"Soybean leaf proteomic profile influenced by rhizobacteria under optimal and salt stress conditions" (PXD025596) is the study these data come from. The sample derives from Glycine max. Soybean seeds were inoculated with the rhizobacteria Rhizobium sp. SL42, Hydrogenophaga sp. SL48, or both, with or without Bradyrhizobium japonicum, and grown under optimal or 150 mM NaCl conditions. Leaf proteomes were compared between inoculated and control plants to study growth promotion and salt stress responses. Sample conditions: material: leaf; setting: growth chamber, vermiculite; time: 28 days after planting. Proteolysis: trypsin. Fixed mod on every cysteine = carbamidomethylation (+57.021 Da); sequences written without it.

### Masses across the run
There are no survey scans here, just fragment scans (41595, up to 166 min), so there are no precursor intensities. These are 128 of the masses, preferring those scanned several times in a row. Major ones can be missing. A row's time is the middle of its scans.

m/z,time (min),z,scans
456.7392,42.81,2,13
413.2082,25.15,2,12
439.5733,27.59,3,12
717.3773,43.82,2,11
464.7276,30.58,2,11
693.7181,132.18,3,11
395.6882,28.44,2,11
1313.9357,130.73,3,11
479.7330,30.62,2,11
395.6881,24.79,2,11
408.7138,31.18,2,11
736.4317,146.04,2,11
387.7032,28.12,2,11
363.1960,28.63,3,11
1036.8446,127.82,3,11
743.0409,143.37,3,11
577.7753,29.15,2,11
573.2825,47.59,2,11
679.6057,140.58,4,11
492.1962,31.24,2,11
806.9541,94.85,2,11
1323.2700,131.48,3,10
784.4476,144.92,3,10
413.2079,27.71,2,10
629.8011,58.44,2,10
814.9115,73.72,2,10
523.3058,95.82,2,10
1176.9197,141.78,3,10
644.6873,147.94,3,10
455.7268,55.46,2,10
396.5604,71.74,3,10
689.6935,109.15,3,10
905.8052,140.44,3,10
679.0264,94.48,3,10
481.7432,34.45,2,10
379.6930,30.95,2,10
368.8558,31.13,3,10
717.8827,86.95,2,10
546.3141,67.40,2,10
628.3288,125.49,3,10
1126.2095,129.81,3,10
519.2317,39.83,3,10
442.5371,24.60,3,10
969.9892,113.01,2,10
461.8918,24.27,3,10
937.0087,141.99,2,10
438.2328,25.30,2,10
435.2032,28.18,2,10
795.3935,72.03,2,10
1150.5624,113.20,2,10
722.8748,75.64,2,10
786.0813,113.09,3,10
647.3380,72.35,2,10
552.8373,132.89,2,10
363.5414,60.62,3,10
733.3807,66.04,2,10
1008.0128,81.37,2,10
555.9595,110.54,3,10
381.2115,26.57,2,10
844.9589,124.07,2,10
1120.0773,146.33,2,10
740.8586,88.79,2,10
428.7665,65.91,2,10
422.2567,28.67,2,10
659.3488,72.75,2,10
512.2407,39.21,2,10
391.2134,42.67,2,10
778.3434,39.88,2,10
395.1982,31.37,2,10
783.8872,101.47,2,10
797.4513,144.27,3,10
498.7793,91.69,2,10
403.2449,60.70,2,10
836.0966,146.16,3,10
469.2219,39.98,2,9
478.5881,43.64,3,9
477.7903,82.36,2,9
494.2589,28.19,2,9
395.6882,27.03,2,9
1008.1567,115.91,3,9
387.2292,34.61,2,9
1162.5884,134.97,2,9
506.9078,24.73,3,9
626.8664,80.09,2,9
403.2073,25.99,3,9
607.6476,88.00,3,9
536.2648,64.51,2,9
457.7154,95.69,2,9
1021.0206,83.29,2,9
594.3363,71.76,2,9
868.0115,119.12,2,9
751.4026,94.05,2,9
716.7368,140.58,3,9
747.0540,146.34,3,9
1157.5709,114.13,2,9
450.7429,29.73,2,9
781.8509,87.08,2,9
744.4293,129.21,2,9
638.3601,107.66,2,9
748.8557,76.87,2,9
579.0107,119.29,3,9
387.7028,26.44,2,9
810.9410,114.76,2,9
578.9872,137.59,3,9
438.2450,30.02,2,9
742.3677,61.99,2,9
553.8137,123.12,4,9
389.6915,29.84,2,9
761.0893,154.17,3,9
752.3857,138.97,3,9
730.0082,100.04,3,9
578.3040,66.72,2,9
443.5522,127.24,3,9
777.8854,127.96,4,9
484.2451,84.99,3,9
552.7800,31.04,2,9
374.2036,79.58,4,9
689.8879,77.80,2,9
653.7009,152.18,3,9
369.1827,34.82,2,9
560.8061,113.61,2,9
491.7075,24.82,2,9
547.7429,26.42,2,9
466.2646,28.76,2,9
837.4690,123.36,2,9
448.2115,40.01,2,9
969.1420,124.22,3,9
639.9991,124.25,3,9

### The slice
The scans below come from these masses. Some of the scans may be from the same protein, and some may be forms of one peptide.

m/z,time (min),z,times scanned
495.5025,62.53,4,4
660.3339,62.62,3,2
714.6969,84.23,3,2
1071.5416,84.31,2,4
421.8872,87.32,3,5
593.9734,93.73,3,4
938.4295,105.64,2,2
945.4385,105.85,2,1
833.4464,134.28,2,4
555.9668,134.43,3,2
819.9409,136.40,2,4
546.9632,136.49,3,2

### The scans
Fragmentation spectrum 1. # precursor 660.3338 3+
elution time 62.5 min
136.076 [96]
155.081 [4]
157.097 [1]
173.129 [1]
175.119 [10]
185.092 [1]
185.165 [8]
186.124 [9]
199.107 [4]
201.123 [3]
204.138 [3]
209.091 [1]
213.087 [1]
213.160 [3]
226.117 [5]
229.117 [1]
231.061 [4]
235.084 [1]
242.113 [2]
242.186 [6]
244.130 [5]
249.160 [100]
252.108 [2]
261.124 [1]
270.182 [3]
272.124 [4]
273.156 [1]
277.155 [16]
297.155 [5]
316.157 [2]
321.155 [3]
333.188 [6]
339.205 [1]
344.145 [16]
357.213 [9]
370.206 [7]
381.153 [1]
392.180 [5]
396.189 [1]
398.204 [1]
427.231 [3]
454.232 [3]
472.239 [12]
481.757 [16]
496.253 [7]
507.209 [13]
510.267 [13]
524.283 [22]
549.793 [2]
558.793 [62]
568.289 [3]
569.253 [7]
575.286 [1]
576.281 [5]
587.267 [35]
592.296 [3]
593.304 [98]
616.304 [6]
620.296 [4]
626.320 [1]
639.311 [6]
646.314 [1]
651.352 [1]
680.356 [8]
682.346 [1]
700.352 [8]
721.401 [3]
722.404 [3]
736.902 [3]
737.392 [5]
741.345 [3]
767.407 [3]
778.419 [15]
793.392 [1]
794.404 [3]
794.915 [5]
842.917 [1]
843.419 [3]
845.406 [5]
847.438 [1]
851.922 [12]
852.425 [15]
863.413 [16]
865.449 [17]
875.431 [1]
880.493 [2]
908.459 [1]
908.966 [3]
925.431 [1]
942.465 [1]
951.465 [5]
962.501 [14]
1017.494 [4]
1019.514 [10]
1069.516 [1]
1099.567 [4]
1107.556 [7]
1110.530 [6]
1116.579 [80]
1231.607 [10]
Labelled peaks: 136.08 imm(Y) | 155.08 int(PG) | 157.10 int(PS-CO) | 175.12 y1 | 185.09 int(PS) | 186.12 int(GK) | 201.12 int(ID-CO) | 213.09 int(DP) | 229.12 int(ID) | 231.06 int(DD) | 242.11 int(GPS) | 242.19 int(LK) | 244.13 int(KD) | 249.16 a2 | 261.12 int(PY) | 273.16 int(SGK) | 277.16 b2 | 297.16 y5^2 | 316.16 y3-NH3 | 333.19 y3 | 344.15 int(IDD) | 357.21 int(DLK) | 370.21 int(PSGK) | 392.18 b3 | 396.19 int(PGPSG) | 398.20 int(KDPG) | 472.24 int(DDLK) | 481.76 y9^2 | 496.25 y4 | 507.21 b4 | 510.27 y10^2 | 524.28 int(PGPSGK) | 549.79 y11-H2O^2 | 558.79 y11^2 | 568.29 y16^3 | 576.28 y5-NH3 | 592.30 a5 | 593.30 y5 | 616.30 y12^2 | 620.30 b5 | 680.36 y13^2 | 721.40 y6 | 736.90 y14^2 | 778.42 y7 | 794.40 y15^2 | 842.92 y16-H2O^2 | 843.42 y16-NH3^2 | 845.41 b7-H2O | 847.44 y8-H2O | 851.92 y16^2 | 852.43 y16^2+i | 863.41 b7 | 865.45 y8 | 908.46 y17^2 | 942.47 b8-H2O | 962.50 y9 | 1017.49 b9 | 1019.51 y10 | 1116.58 y11 | 1231.61 y12
Proposed sequence: YIDDLKDPGPSGKPYSAR
Estimated confidence: almost certain

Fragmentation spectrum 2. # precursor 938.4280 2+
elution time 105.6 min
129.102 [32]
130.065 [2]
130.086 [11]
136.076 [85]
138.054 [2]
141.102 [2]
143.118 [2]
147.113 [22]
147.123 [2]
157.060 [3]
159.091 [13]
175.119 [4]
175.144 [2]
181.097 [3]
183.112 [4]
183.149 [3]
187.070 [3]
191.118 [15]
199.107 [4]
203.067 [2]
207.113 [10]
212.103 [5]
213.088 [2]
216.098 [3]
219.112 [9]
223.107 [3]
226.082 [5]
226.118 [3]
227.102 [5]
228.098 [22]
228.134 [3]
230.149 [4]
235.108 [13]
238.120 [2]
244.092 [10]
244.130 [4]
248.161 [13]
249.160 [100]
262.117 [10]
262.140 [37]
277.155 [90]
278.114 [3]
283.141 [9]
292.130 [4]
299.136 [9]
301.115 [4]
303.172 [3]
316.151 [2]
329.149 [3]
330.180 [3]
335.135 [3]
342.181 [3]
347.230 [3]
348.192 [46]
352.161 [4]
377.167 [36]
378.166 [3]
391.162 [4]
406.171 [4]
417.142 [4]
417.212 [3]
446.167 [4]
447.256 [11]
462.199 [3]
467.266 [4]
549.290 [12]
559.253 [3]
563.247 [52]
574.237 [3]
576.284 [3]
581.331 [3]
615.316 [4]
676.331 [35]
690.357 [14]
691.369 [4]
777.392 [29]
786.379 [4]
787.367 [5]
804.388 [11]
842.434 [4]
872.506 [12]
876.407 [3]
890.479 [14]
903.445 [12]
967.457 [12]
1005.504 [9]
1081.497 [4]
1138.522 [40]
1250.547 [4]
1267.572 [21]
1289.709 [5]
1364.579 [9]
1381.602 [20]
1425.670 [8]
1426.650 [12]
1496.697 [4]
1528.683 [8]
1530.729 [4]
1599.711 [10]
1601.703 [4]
Labelled peaks: 129.10 y1-H2O | 130.09 y1-NH3 | 136.08 imm(Y) | 147.11 y1 | 159.09 imm(W) | 187.07 int(EG) | 191.12 int(AF-CO) | 207.11 int(YA-CO) | 216.10 int(NE-CO) | 219.11 int(AF) | 226.08 int(NE-H2O) | 235.11 int(YA) | 244.09 int(NE) | 244.13 y2-H2O | 249.16 a2 | 262.12 int(FN) | 262.14 y2 | 277.16 b2 | 278.11 int(NY) | 292.13 int(YQ) | 301.12 int(NEG) | 330.18 b3-H2O | 335.14 int(GNY) | 348.19 b3 | 377.17 y3 | 391.16 int(FNE) | 406.17 int(NYQ) | 417.14 int(WDD) | 462.20 int(AFNE) | 563.25 y4 | 676.33 y5 | 786.38 y6-H2O | 787.37 y6-NH3 | 804.39 y6 | 967.46 y7 | 1081.50 y8 | 1138.52 y9 | 1267.57 y10 | 1364.58 y11-NH3 | 1381.60 y11 | 1528.68 y12 | 1599.71 y13
Proposed sequence: IYAFNEGNYQLWDDK
Estimated confidence: almost certain

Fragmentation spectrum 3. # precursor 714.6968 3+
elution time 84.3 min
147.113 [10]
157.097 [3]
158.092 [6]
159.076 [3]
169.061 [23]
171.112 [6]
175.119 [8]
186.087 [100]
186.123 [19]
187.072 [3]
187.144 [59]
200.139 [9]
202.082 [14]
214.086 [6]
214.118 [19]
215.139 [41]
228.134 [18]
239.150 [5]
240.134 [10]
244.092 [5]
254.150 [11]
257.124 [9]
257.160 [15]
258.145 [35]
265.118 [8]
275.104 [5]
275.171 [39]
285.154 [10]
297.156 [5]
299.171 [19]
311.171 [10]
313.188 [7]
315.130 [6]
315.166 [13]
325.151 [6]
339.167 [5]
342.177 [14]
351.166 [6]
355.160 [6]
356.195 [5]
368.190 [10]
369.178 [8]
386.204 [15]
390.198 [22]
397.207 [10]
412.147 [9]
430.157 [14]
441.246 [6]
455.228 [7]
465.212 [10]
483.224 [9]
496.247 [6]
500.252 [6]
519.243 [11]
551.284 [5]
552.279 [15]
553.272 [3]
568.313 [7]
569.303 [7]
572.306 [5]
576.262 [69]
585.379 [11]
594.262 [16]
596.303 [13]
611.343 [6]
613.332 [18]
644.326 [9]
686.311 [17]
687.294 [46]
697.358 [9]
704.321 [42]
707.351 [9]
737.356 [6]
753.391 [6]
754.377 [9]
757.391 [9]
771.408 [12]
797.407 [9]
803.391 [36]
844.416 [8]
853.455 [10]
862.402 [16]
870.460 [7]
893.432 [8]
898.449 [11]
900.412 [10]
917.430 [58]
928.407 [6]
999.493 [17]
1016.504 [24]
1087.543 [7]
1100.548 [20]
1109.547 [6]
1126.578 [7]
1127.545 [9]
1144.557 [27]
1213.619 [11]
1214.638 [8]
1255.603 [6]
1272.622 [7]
Labelled peaks: 147.11 y1 | 157.10 int(GV) | 158.09 a2 | 159.08 int(TG) | 169.06 b2-NH3 | 171.11 int(AV) | 186.09 b2 | 186.12 int(VN-CO) | 187.07 int(GE) | 187.14 int(LT-CO) | 200.14 int(NI-CO) | 202.08 int(SN) | 214.12 int(VN) | 215.14 int(LT) | 228.13 int(NI) | 244.09 int(DQ) | 257.12 int(QGA) | 257.16 y2-H2O | 258.15 y2-NH3 | 275.17 y2 | 285.15 int(GVQ) | 297.16 int(NIS-H2O) | 299.17 b3 | 313.19 int(VNV) | 315.13 int(QGE) | 315.17 int(NIS) | 342.18 int(NVQ) | 356.20 int(VQGA) | 368.19 b4-H2O | 369.18 b4-NH3 | 386.20 b4 | 390.20 y3 | 430.16 int(QGED) | 441.25 int(VNVQ) | 483.22 b5-NH3 | 500.25 b5 | 519.24 y4 | 576.26 y5 | 596.30 b6-NH3 | 613.33 b6 | 686.31 y6-H2O | 687.29 y6-NH3 | 697.36 b7-NH3 | 704.32 y6 | 753.39 b8-H2O | 754.38 b8-NH3 | 771.41 b8 | 803.39 y7 | 853.46 b9-NH3 | 870.46 b9 | 900.41 y8-NH3 | 917.43 y8 | 1016.50 y9 | 1087.54 y10 | 1109.55 b12-NH3 | 1126.58 b12 | 1127.55 y11-NH3 | 1144.56 y11 | 1255.60 y12-NH3 | 1272.62 y12
Proposed sequence: ANISNLTGVQGAVNVQGEDQK
Estimated confidence: almost certain

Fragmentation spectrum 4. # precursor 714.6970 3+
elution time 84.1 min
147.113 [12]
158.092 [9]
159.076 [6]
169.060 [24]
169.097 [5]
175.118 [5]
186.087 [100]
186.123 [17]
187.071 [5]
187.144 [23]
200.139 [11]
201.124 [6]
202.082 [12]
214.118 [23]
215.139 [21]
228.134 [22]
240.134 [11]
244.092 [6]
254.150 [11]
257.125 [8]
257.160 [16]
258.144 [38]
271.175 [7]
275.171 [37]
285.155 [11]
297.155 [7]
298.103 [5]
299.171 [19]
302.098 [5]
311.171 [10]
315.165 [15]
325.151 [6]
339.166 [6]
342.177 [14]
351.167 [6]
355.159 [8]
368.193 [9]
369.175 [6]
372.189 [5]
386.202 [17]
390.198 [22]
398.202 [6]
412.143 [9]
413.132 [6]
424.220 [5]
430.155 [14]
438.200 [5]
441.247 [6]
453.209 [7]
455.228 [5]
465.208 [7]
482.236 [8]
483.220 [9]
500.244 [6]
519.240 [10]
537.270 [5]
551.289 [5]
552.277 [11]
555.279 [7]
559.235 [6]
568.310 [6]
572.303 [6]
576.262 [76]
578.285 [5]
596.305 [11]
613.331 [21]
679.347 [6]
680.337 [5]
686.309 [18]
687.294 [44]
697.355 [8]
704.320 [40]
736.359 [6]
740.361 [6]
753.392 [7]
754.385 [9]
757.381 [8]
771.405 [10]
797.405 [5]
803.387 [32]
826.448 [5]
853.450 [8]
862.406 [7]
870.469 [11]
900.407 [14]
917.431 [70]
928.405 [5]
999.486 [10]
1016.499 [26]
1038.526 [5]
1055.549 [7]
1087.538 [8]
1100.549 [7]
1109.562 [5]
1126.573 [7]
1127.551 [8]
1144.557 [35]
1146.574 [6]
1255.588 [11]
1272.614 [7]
Same precursor as scan 3 and at about the same time. The peaks in common include that scan's y5, y6, y7, y8, y9, y10, y11 and y12.
Labelled peaks: 147.11 y1 | 158.09 a2 | 159.08 int(TG) | 169.06 b2-NH3 | 186.09 b2 | 186.12 int(VN-CO) | 187.07 int(GE) | 187.14 int(LT-CO) | 200.14 int(NI-CO) | 201.12 int(IS) | 202.08 int(SN) | 214.12 int(VN) | 215.14 int(LT) | 228.13 int(NI) | 244.09 int(DQ) | 257.13 int(QGA) | 257.16 y2-H2O | 258.14 y2-NH3 | 271.18 a3 | 275.17 y2 | 285.16 int(GVQ) | 297.16 int(NIS-H2O) | 299.17 b3 | 302.10 int(GED) | 315.17 int(NIS) | 342.18 int(NVQ) | 368.19 b4-H2O | 369.18 b4-NH3 | 372.19 y3-H2O | 386.20 b4 | 390.20 y3 | 430.16 int(QGED) | 441.25 int(VNVQ) | 482.24 b5-H2O | 483.22 b5-NH3 | 500.24 b5 | 519.24 y4 | 559.24 y5-NH3 | 576.26 y5 | 596.31 b6-NH3 | 613.33 b6 | 686.31 y6-H2O | 687.29 y6-NH3 | 697.36 b7-NH3 | 704.32 y6 | 753.39 b8-H2O | 771.41 b8 | 803.39 y7 | 870.47 b9 | 900.41 y8-NH3 | 917.43 y8 | 1016.50 y9 | 1038.53 b11-NH3 | 1055.55 b11 | 1087.54 y10 | 1109.56 b12-NH3 | 1126.57 b12 | 1144.56 y11 | 1255.59 y12-NH3 | 1272.61 y12
Proposed sequence: ANISNLTGVQGAVNVQGEDQK
Estimated confidence: almost certain

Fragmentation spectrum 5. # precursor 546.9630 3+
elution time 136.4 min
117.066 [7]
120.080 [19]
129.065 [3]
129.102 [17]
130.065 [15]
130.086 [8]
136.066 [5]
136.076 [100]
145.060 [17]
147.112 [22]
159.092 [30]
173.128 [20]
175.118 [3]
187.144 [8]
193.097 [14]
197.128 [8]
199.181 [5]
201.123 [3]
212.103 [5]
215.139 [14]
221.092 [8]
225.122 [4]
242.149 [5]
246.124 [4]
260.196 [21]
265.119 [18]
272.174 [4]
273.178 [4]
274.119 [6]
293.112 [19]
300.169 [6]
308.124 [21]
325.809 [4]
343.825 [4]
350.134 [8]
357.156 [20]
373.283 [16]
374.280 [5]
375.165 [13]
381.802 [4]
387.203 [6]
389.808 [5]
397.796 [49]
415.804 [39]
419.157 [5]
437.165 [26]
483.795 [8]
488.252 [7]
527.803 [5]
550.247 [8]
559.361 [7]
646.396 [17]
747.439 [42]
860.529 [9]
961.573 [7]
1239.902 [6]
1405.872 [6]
Labelled peaks: 117.07 a2 | 129.10 y1-H2O | 130.09 y1-NH3 | 136.08 imm(Y) | 145.06 b2 | 147.11 y1 | 159.09 imm(W) | 187.14 y3^2 | 193.10 int(GY-CO) | 197.13 int(TL-H2O) | 215.14 int(TL) | 221.09 int(GY) | 242.15 int(LQ) | 246.12 int(SW-CO) | 260.20 y2 | 265.12 int(YE-CO) | 272.17 int(WL-CO) | 274.12 int(SW) | 293.11 int(YE) | 300.17 int(WL) | 308.12 b3 | 350.13 int(GYE) | 357.16 int(TSW-H2O) | 373.28 y3 | 375.17 int(TSW) | 387.20 int(SWL) | 419.16 b4-H2O | 437.17 b4 | 488.25 int(LTSW) | 550.25 b5 | 559.36 y4 | 646.40 y5 | 747.44 y6 | 860.53 y7 | 961.57 y8
Proposed sequence: SGYELQTLTSWLLK
Estimated confidence: almost certain

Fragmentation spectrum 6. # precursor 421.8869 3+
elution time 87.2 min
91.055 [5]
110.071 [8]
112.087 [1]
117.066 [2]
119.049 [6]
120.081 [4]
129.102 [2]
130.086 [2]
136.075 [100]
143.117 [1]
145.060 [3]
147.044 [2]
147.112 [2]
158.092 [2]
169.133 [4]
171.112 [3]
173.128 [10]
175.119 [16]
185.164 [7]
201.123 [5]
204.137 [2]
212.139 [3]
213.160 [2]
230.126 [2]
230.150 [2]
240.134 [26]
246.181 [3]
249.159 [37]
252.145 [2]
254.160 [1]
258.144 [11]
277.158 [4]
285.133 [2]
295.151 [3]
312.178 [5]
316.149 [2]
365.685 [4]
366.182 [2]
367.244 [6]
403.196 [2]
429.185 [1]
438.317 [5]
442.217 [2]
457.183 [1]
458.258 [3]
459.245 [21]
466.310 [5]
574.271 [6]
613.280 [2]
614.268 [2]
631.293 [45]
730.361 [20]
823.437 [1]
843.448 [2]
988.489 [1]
Labelled peaks: 110.07 imm(H) | 112.09 imm(R-NH3) | 117.07 int(GS-CO) | 120.08 imm(F) | 136.08 imm(Y) | 143.12 int(IG-CO) | 145.06 int(GS) | 158.09 y1-NH3 | 171.11 int(IG) | 173.13 int(SL-CO) | 175.12 y1 | 185.16 int(LV-CO) | 201.12 int(SL) | 213.16 int(LV) | 230.13 y3^2 | 240.13 int(IGS-H2O) | 249.16 a2 | 258.14 int(IGS) | 285.13 int(FH) | 295.15 y2-NH3 | 312.18 y2 | 316.15 y5^2 | 365.69 y6^2 | 403.20 b4-H2O | 442.22 y3-NH3 | 457.18 int(GDFH) | 459.25 y3 | 574.27 y4 | 613.28 y5-H2O | 614.27 y5-NH3 | 631.29 y5 | 730.36 y6 | 843.45 y7
Proposed sequence: YIGSLVGDFHR
Estimated confidence: almost certain

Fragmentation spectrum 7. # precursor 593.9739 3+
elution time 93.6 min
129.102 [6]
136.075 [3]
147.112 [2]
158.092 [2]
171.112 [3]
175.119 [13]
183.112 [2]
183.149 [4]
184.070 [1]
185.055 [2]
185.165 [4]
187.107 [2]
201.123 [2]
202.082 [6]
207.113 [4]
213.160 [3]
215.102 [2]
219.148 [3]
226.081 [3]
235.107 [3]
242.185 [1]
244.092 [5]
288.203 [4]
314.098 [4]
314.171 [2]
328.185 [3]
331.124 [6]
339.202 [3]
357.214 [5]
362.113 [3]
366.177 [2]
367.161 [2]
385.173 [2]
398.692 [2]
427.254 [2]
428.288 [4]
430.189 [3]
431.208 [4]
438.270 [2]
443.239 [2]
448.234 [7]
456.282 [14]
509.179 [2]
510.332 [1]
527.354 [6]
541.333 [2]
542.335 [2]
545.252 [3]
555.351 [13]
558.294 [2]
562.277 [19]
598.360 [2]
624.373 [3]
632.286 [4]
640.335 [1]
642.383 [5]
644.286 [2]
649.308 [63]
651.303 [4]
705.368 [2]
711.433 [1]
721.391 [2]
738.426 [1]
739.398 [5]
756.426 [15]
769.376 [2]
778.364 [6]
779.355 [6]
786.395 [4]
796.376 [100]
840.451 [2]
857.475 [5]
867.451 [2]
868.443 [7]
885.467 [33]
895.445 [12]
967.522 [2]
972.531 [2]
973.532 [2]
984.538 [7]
Labelled peaks: 158.09 y1-NH3 | 175.12 y1 | 184.07 int(SN-H2O) | 187.11 int(VS) | 202.08 int(SN) | 207.11 int(FS-CO) | 215.10 int(DV) | 226.08 int(NE-H2O) | 235.11 int(FS) | 242.19 b2 | 244.09 int(NE) | 288.20 y2 | 314.17 int(DVV) | 328.19 int(LDV) | 331.12 int(SNE) | 339.20 b3-H2O | 357.21 b3 | 362.11 int(SNC) | 398.69 y6^2 | 427.25 int(LDVV) | 428.29 a4 | 431.21 y3-NH3 | 438.27 b4-H2O | 443.24 b8^2 | 448.23 y3 | 456.28 b4 | 509.18 int(FSNC) | 527.35 a5 | 545.25 y4-NH3 | 555.35 b5 | 562.28 y4 | 624.37 b6-H2O | 632.29 y5-NH3 | 642.38 b6 | 649.31 y5 | 739.40 b7-NH3 | 756.43 b7 | 778.36 y6-H2O | 779.36 y6-NH3 | 796.38 y6 | 857.48 a8 | 867.45 b8-H2O | 868.44 b8-NH3 | 885.47 b8 | 895.45 y7 | 984.54 b9
Proposed sequence: KLDVVSNEVFSNCLR
Estimated confidence: almost certain

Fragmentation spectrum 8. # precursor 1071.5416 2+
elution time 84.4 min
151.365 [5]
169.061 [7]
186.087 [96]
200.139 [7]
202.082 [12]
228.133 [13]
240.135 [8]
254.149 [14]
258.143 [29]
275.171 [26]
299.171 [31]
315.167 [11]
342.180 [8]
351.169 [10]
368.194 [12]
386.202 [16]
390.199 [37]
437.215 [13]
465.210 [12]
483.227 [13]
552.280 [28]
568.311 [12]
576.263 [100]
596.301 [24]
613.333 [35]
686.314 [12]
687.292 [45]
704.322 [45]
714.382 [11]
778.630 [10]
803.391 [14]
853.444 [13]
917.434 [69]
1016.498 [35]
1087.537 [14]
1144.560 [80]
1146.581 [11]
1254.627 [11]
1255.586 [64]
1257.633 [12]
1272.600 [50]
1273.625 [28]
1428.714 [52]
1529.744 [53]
Same neutral mass as scan 3, in a different charge state and at about the same time. Recurring here: scan 3's y3, y5, y6, y7, y8, y9, y10 and y11.
Labelled peaks: 169.06 b2-NH3 | 186.09 b2 | 200.14 int(NI-CO) | 202.08 int(SN) | 228.13 int(NI) | 258.14 y2-NH3 | 275.17 y2 | 299.17 b3 | 315.17 int(NIS) | 342.18 int(NVQ) | 368.19 b4-H2O | 386.20 b4 | 390.20 y3 | 576.26 y5 | 596.30 b6-NH3 | 613.33 b6 | 686.31 y6-H2O | 687.29 y6-NH3 | 704.32 y6 | 714.38 b7 | 803.39 y7 | 853.44 b9-NH3 | 917.43 y8 | 1016.50 y9 | 1087.54 y10 | 1144.56 y11 | 1255.59 y12-NH3 | 1428.71 y14 | 1529.74 y15
Proposed sequence: ANISNLTGVQGAVNVQGEDQK
Estimated confidence: almost certain

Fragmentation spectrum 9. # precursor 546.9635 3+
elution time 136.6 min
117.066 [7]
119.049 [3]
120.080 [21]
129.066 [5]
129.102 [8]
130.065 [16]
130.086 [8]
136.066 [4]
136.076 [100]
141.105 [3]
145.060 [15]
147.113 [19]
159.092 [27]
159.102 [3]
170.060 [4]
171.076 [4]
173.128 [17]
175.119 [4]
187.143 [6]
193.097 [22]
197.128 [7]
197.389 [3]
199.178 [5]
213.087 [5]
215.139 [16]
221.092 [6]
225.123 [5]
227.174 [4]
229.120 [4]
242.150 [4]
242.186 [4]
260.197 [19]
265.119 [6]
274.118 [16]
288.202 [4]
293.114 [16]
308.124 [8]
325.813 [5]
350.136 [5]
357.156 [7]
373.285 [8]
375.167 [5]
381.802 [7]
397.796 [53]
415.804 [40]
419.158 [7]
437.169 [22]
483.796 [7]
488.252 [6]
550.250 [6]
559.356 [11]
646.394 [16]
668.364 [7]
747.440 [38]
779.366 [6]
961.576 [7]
The same precursor as scan 5 and at about the same time. The peaks in common include scan 5's y1, y2, y3, y3^2, y4, y5, y6 and y8.
Labelled peaks: 117.07 a2 | 129.10 y1-H2O | 130.09 y1-NH3 | 136.08 imm(Y) | 145.06 b2 | 147.11 y1 | 159.09 imm(W) | 187.14 y3^2 | 193.10 int(GY-CO) | 197.13 int(TL-H2O) | 215.14 int(TL) | 221.09 int(GY) | 227.17 int(LL) | 242.15 int(LQ) | 242.19 y2-H2O | 260.20 y2 | 265.12 int(YE-CO) | 274.12 int(SW) | 293.11 int(YE) | 308.12 b3 | 350.14 int(GYE) | 357.16 int(TSW-H2O) | 373.29 y3 | 375.17 int(TSW) | 419.16 b4-H2O | 437.17 b4 | 488.25 int(LTSW) | 550.25 b5 | 559.36 y4 | 646.39 y5 | 747.44 y6 | 779.37 b7 | 961.58 y8
Proposed sequence: SGYELQTLTSWLLK
Estimated confidence: almost certain

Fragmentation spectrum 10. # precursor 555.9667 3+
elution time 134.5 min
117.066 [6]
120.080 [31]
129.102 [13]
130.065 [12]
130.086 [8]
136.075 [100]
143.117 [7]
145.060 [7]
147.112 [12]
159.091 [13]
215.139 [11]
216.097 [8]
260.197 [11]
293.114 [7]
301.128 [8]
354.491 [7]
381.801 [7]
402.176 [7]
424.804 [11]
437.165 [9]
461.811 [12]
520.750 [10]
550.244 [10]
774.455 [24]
Labelled peaks: 117.07 a2 | 129.10 y1-H2O | 130.09 y1-NH3 | 136.08 imm(Y) | 145.06 b2 | 147.11 y1 | 159.09 imm(W) | 215.14 int(TL) | 216.10 int(TN) | 260.20 y2 | 293.11 int(YE) | 301.13 int(NW) | 402.18 int(TNW) | 437.17 b4 | 550.24 b5 | 774.46 y6
Proposed sequence: SGYELQTLTNWLLK
Estimated confidence: highly likely

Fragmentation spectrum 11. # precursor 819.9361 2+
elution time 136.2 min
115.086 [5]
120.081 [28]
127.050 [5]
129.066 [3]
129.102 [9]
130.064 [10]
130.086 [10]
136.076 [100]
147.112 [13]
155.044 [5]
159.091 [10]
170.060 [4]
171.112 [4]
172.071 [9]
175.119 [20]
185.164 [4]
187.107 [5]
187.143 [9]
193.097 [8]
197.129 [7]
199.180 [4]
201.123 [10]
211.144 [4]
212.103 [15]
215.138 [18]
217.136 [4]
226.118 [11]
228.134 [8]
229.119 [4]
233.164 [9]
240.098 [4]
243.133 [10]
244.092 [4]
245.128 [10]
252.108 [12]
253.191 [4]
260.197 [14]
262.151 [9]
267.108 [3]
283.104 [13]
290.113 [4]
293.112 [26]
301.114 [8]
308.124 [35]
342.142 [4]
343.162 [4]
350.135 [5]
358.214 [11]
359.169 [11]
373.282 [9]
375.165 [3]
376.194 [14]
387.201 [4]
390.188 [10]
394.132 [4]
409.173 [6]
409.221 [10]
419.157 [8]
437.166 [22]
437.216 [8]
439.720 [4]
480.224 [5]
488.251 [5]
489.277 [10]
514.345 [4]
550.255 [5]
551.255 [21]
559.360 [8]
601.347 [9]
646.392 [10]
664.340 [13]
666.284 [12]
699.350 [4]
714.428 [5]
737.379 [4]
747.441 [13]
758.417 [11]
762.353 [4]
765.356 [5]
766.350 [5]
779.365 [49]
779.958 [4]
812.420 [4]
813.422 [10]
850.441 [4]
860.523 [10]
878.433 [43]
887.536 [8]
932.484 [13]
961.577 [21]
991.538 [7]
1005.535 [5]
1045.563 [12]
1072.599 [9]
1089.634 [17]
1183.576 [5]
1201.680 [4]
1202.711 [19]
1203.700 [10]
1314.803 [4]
Same neutral mass as scan 5, at another charge and at about the same time. Recurring here: scan 5's y1, y2, y3, y4, y5, y6, y7 and y8.
Labelled peaks: 127.05 b2-H2O | 129.10 y1-H2O | 130.09 y1-NH3 | 136.08 imm(Y) | 147.11 y1 | 159.09 imm(W) | 260.20 y2 | 290.11 b3-H2O | 308.12 b3 | 350.14 int(GYE) | 373.28 y3 | 375.17 int(TSW) | 387.20 int(SWL) | 409.17 a4 | 419.16 b4-H2O | 437.17 b4 | 488.25 int(LTSW) | 550.26 b5 | 559.36 y4 | 646.39 y5 | 747.44 y6 | 779.37 b7 | 860.52 y7 | 961.58 y8 | 1072.60 y9-NH3 | 1089.63 y9 | 1202.71 y10
Proposed sequence: SGYELQTLTSWLLK
Estimated confidence: highly likely

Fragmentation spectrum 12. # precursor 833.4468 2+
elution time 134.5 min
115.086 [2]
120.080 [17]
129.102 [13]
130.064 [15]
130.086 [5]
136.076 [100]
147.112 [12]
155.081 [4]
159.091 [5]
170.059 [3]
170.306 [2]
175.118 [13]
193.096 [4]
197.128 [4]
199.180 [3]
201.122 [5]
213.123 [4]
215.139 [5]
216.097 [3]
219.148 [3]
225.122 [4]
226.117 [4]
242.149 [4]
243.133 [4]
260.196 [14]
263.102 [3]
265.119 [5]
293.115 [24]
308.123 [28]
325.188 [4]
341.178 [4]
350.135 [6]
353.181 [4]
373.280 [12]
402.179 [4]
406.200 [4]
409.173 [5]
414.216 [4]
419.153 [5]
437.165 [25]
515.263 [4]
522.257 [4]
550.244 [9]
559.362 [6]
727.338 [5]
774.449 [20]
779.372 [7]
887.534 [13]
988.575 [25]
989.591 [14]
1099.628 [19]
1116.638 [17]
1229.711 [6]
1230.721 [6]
The same neutral mass as scan 10, at another charge and at about the same time. Shared peaks include that scan's b4, b5, y1, y2 and y6.
Labelled peaks: 129.10 y1-H2O | 130.09 y1-NH3 | 136.08 imm(Y) | 147.11 y1 | 159.09 imm(W) | 197.13 int(TL-H2O) | 215.14 int(TL) | 216.10 int(TN) | 225.12 int(EL-H2O) | 242.15 int(LQ) | 243.13 int(EL) | 260.20 y2 | 265.12 int(YE-CO) | 293.12 int(YE) | 308.12 b3 | 350.14 int(GYE) | 373.28 y3 | 402.18 int(TNW) | 409.17 a4 | 419.15 b4-H2O | 437.17 b4 | 515.26 int(LTNW) | 522.26 a5 | 550.24 b5 | 559.36 y4 | 774.45 y6 | 887.53 y7 | 988.58 y8 | 1116.64 y9 | 1229.71 y10 | 1230.72 y10+i
Proposed sequence: SGYELQTLTNWLLK
Estimated confidence: almost certain

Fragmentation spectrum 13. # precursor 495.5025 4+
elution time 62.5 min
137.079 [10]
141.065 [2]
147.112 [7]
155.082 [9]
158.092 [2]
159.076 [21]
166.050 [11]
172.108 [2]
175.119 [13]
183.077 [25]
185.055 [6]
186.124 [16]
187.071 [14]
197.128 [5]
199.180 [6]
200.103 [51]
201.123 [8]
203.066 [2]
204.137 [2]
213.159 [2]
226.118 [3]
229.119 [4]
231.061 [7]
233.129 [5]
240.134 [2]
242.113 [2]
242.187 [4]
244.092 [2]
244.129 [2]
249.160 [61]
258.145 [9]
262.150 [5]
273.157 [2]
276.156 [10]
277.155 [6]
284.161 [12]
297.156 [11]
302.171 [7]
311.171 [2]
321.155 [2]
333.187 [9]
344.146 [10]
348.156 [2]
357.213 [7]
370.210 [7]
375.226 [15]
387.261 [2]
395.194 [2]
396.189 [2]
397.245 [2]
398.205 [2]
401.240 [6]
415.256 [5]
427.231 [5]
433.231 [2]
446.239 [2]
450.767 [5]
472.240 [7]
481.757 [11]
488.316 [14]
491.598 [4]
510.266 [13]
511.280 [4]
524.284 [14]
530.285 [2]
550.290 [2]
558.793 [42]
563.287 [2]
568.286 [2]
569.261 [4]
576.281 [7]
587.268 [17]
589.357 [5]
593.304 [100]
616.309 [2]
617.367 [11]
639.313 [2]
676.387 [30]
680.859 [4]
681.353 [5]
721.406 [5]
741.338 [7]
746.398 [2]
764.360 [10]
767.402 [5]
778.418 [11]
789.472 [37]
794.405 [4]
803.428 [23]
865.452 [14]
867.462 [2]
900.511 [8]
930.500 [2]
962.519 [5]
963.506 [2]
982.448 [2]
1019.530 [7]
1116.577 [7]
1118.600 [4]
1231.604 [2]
The same neutral mass as scan 1, at another charge and at about the same time. Shared peaks include that scan's y10, y10^2, y11, y11^2, y12, y12^2, y15^2 and y16^3.
Labelled peaks: 158.09 y1-NH3 | 175.12 y1 | 242.11 int(GPS) | 249.16 a2 | 273.16 int(SGK) | 277.16 b2 | 297.16 y5^2 | 333.19 y3 | 344.15 int(IDD) | 348.16 int(PYS) | 357.21 int(DLK) | 370.21 int(PSGK) | 396.19 int(PGPSG) | 398.21 int(KDPG) | 433.23 y8^2 | 446.24 int(GKPY) | 472.24 int(DDLK) | 481.76 y9^2 | 491.60 y14^3 | 510.27 y10^2 | 524.28 int(PGPSGK) | 558.79 y11^2 | 568.29 y16^3 | 576.28 y5-NH3 | 593.30 y5 | 616.31 y12^2 | 721.41 y6 | 778.42 y7 | 794.41 y15^2 | 865.45 y8 | 962.52 y9 | 1019.53 y10 | 1116.58 y11 | 1231.60 y12
Proposed sequence: YIDDLKDPGPSGKPYSAR
Estimated confidence: almost certain

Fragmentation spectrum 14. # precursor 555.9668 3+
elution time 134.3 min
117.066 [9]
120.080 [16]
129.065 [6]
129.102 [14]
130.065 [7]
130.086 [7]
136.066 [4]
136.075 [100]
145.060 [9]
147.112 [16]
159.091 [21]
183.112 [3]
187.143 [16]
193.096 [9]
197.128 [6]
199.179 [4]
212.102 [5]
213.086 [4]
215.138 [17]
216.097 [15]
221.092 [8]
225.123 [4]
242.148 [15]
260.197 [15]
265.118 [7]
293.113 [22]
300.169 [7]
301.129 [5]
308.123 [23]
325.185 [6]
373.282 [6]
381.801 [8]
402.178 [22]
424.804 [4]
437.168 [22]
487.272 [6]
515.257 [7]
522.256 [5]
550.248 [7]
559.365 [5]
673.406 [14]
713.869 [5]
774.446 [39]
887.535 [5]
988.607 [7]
Same precursor as scan 10 and at about the same time. The peaks in common include that scan's b2, b4, b5, y1, y2 and y6.
Labelled peaks: 117.07 a2 | 129.10 y1-H2O | 130.09 y1-NH3 | 136.08 imm(Y) | 145.06 b2 | 147.11 y1 | 159.09 imm(W) | 187.14 y3^2 | 193.10 int(GY-CO) | 197.13 int(TL-H2O) | 215.14 int(TL) | 216.10 int(TN) | 221.09 int(GY) | 242.15 int(LQ) | 260.20 y2 | 265.12 int(YE-CO) | 293.11 int(YE) | 300.17 int(WL) | 301.13 int(NW) | 308.12 b3 | 373.28 y3 | 402.18 int(TNW) | 437.17 b4 | 515.26 int(LTNW) | 522.26 a5 | 550.25 b5 | 559.37 y4 | 673.41 y5 | 774.45 y6 | 887.54 y7
Proposed sequence: SGYELQTLTNWLLK
Estimated confidence: almost certain

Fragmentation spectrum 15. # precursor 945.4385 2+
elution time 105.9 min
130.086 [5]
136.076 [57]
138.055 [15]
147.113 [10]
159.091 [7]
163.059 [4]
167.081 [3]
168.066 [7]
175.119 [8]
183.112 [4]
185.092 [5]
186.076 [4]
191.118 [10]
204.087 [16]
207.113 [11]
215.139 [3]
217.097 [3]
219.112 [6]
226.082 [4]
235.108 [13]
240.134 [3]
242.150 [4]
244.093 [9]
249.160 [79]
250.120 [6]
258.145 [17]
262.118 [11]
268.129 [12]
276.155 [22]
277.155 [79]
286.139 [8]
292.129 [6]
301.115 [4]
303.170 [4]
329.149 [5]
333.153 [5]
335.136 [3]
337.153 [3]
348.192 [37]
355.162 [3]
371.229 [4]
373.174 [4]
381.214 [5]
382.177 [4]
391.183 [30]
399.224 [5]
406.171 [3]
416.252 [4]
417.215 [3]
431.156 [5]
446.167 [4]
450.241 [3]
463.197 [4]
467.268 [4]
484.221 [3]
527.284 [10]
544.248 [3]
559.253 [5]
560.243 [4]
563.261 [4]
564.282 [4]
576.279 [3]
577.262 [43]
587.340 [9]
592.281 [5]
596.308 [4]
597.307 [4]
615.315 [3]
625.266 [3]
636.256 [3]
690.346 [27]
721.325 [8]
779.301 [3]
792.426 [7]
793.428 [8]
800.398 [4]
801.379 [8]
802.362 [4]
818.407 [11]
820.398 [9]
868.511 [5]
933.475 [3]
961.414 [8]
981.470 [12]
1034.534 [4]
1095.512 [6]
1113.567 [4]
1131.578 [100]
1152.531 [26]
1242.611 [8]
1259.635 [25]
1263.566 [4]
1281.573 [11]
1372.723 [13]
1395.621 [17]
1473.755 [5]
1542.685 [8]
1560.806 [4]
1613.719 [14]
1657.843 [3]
Labelled peaks: 130.09 y1-NH3 | 136.08 imm(Y) | 147.11 y1 | 159.09 imm(W) | 191.12 int(AF-CO) | 207.11 int(YA-CO) | 219.11 int(AF) | 226.08 int(NE-H2O) | 235.11 int(YA) | 242.15 int(QL) | 244.09 int(NE) | 249.16 a2 | 258.15 y2-H2O | 262.12 int(FN) | 276.16 y2 | 277.16 b2 | 292.13 int(YQ) | 301.12 int(NEG) | 333.15 int(AFN) | 335.14 int(GNY) | 348.19 b3 | 373.17 y3-H2O | 382.18 int(YAF) | 391.18 y3 | 406.17 int(NYQ) | 431.16 int(WDE) | 463.20 int(GNYQ) | 559.25 y4-H2O | 577.26 y4 | 592.28 b5-NH3 | 690.35 y5 | 721.33 b6-NH3 | 800.40 y6-H2O | 801.38 y6-NH3 | 818.41 y6 | 981.47 y7 | 1095.51 y8 | 1152.53 y9 | 1263.57 y10-H2O | 1281.57 y10 | 1395.62 y11 | 1542.69 y12 | 1613.72 y13
Proposed sequence: IYAFNEGNYQLWDEK
Estimated confidence: almost certain

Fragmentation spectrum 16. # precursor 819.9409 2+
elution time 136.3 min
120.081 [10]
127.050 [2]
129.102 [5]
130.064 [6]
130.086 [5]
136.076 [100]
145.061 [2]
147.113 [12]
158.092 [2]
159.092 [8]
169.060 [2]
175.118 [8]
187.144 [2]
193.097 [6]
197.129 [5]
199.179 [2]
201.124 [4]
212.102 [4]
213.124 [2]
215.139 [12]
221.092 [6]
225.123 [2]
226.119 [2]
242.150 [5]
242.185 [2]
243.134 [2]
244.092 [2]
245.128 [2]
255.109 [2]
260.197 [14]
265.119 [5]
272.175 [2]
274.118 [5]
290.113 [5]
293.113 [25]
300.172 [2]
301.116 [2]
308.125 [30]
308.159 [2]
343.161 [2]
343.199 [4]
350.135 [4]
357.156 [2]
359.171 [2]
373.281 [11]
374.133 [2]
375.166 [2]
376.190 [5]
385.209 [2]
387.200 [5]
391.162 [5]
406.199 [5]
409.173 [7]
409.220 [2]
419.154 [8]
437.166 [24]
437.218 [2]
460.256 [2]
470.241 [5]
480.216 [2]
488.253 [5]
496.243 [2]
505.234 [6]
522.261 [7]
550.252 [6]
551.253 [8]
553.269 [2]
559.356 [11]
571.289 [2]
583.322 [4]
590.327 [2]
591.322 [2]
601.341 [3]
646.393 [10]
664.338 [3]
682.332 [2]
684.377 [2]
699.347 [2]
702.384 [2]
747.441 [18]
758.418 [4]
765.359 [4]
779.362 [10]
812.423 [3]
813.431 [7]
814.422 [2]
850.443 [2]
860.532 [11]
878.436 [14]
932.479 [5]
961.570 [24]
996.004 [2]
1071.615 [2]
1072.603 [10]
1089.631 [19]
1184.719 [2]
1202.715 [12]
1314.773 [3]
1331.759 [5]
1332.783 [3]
Same neutral mass as scan 5, in a different charge state and at about the same time. Shared peaks include scan 5's y1, y2, y3, y4, y5, y6, y7 and y8.
Labelled peaks: 127.05 b2-H2O | 129.10 y1-H2O | 130.09 y1-NH3 | 136.08 imm(Y) | 145.06 b2 | 147.11 y1 | 159.09 imm(W) | 187.14 int(TL-CO) | 193.10 int(GY-CO) | 197.13 int(TL-H2O) | 215.14 int(TL) | 221.09 int(GY) | 225.12 int(EL-H2O) | 242.15 int(LQ) | 242.19 y2-H2O | 243.13 int(EL) | 260.20 y2 | 265.12 int(YE-CO) | 272.18 int(WL-CO) | 274.12 int(SW) | 290.11 b3-H2O | 293.11 int(YE) | 300.17 int(WL) | 308.13 b3 | 343.20 int(LQT) | 350.14 int(GYE) | 357.16 int(TSW-H2O) | 373.28 y3 | 375.17 int(TSW) | 387.20 int(SWL) | 406.20 int(YEL) | 409.17 a4 | 419.15 b4-H2O | 437.17 b4 | 488.25 int(LTSW) | 550.25 b5 | 559.36 y4 | 646.39 y5 | 747.44 y6 | 779.36 b7 | 860.53 y7 | 961.57 y8 | 1071.62 y9-H2O | 1072.60 y9-NH3 | 1089.63 y9 | 1202.72 y10 | 1331.76 y11
Proposed sequence: SGYELQTLTSWLLK
Estimated confidence: almost certain

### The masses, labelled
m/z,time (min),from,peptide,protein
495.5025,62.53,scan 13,YIDDLKDPGPSGKPYSAR,fructose-bisphosphatase (I1N2R6)
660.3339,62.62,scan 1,YIDDLKDPGPSGKPYSAR,fructose-bisphosphatase (I1N2R6)
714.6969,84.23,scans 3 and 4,ANISNLTGVQGAVNVQGEDQK,fructose-bisphosphatase (I1N2R6)
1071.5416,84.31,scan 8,ANISNLTGVQGAVNVQGEDQK,fructose-bisphosphatase (I1N2R6)
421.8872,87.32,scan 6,YIGSLVGDFHR,fructose-bisphosphatase (I1N2R6)
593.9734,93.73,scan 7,KLDVVSNEVFSNCLR,fructose-bisphosphatase (I1N2R6)
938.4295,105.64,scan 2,IYAFNEGNYQLWDDK,fructose-bisphosphatase (I1N2R6)
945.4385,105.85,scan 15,IYAFNEGNYQLWDEK,a variant or close relative of fructose-bisphosphatase (I1N2R6)
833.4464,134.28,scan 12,SGYELQTLTNWLLK,fructose-bisphosphatase (I1N2R6)
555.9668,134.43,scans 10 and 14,SGYELQTLTNWLLK,fructose-bisphosphatase (I1N2R6)
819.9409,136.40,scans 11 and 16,SGYELQTLTSWLLK,a variant or close relative of fructose-bisphosphatase (I1N2R6)
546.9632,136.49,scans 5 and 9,SGYELQTLTSWLLK,a variant or close relative of fructose-bisphosphatase (I1N2R6)

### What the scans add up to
- Scans 1, 2, 3, 4, 5, 6, 7, 8, 9, 10, 11, 12, 13, 14, 15 and 16: 8 peptides of fructose-bisphosphatase (LOC100799873, I1N2R6) or of its close relatives.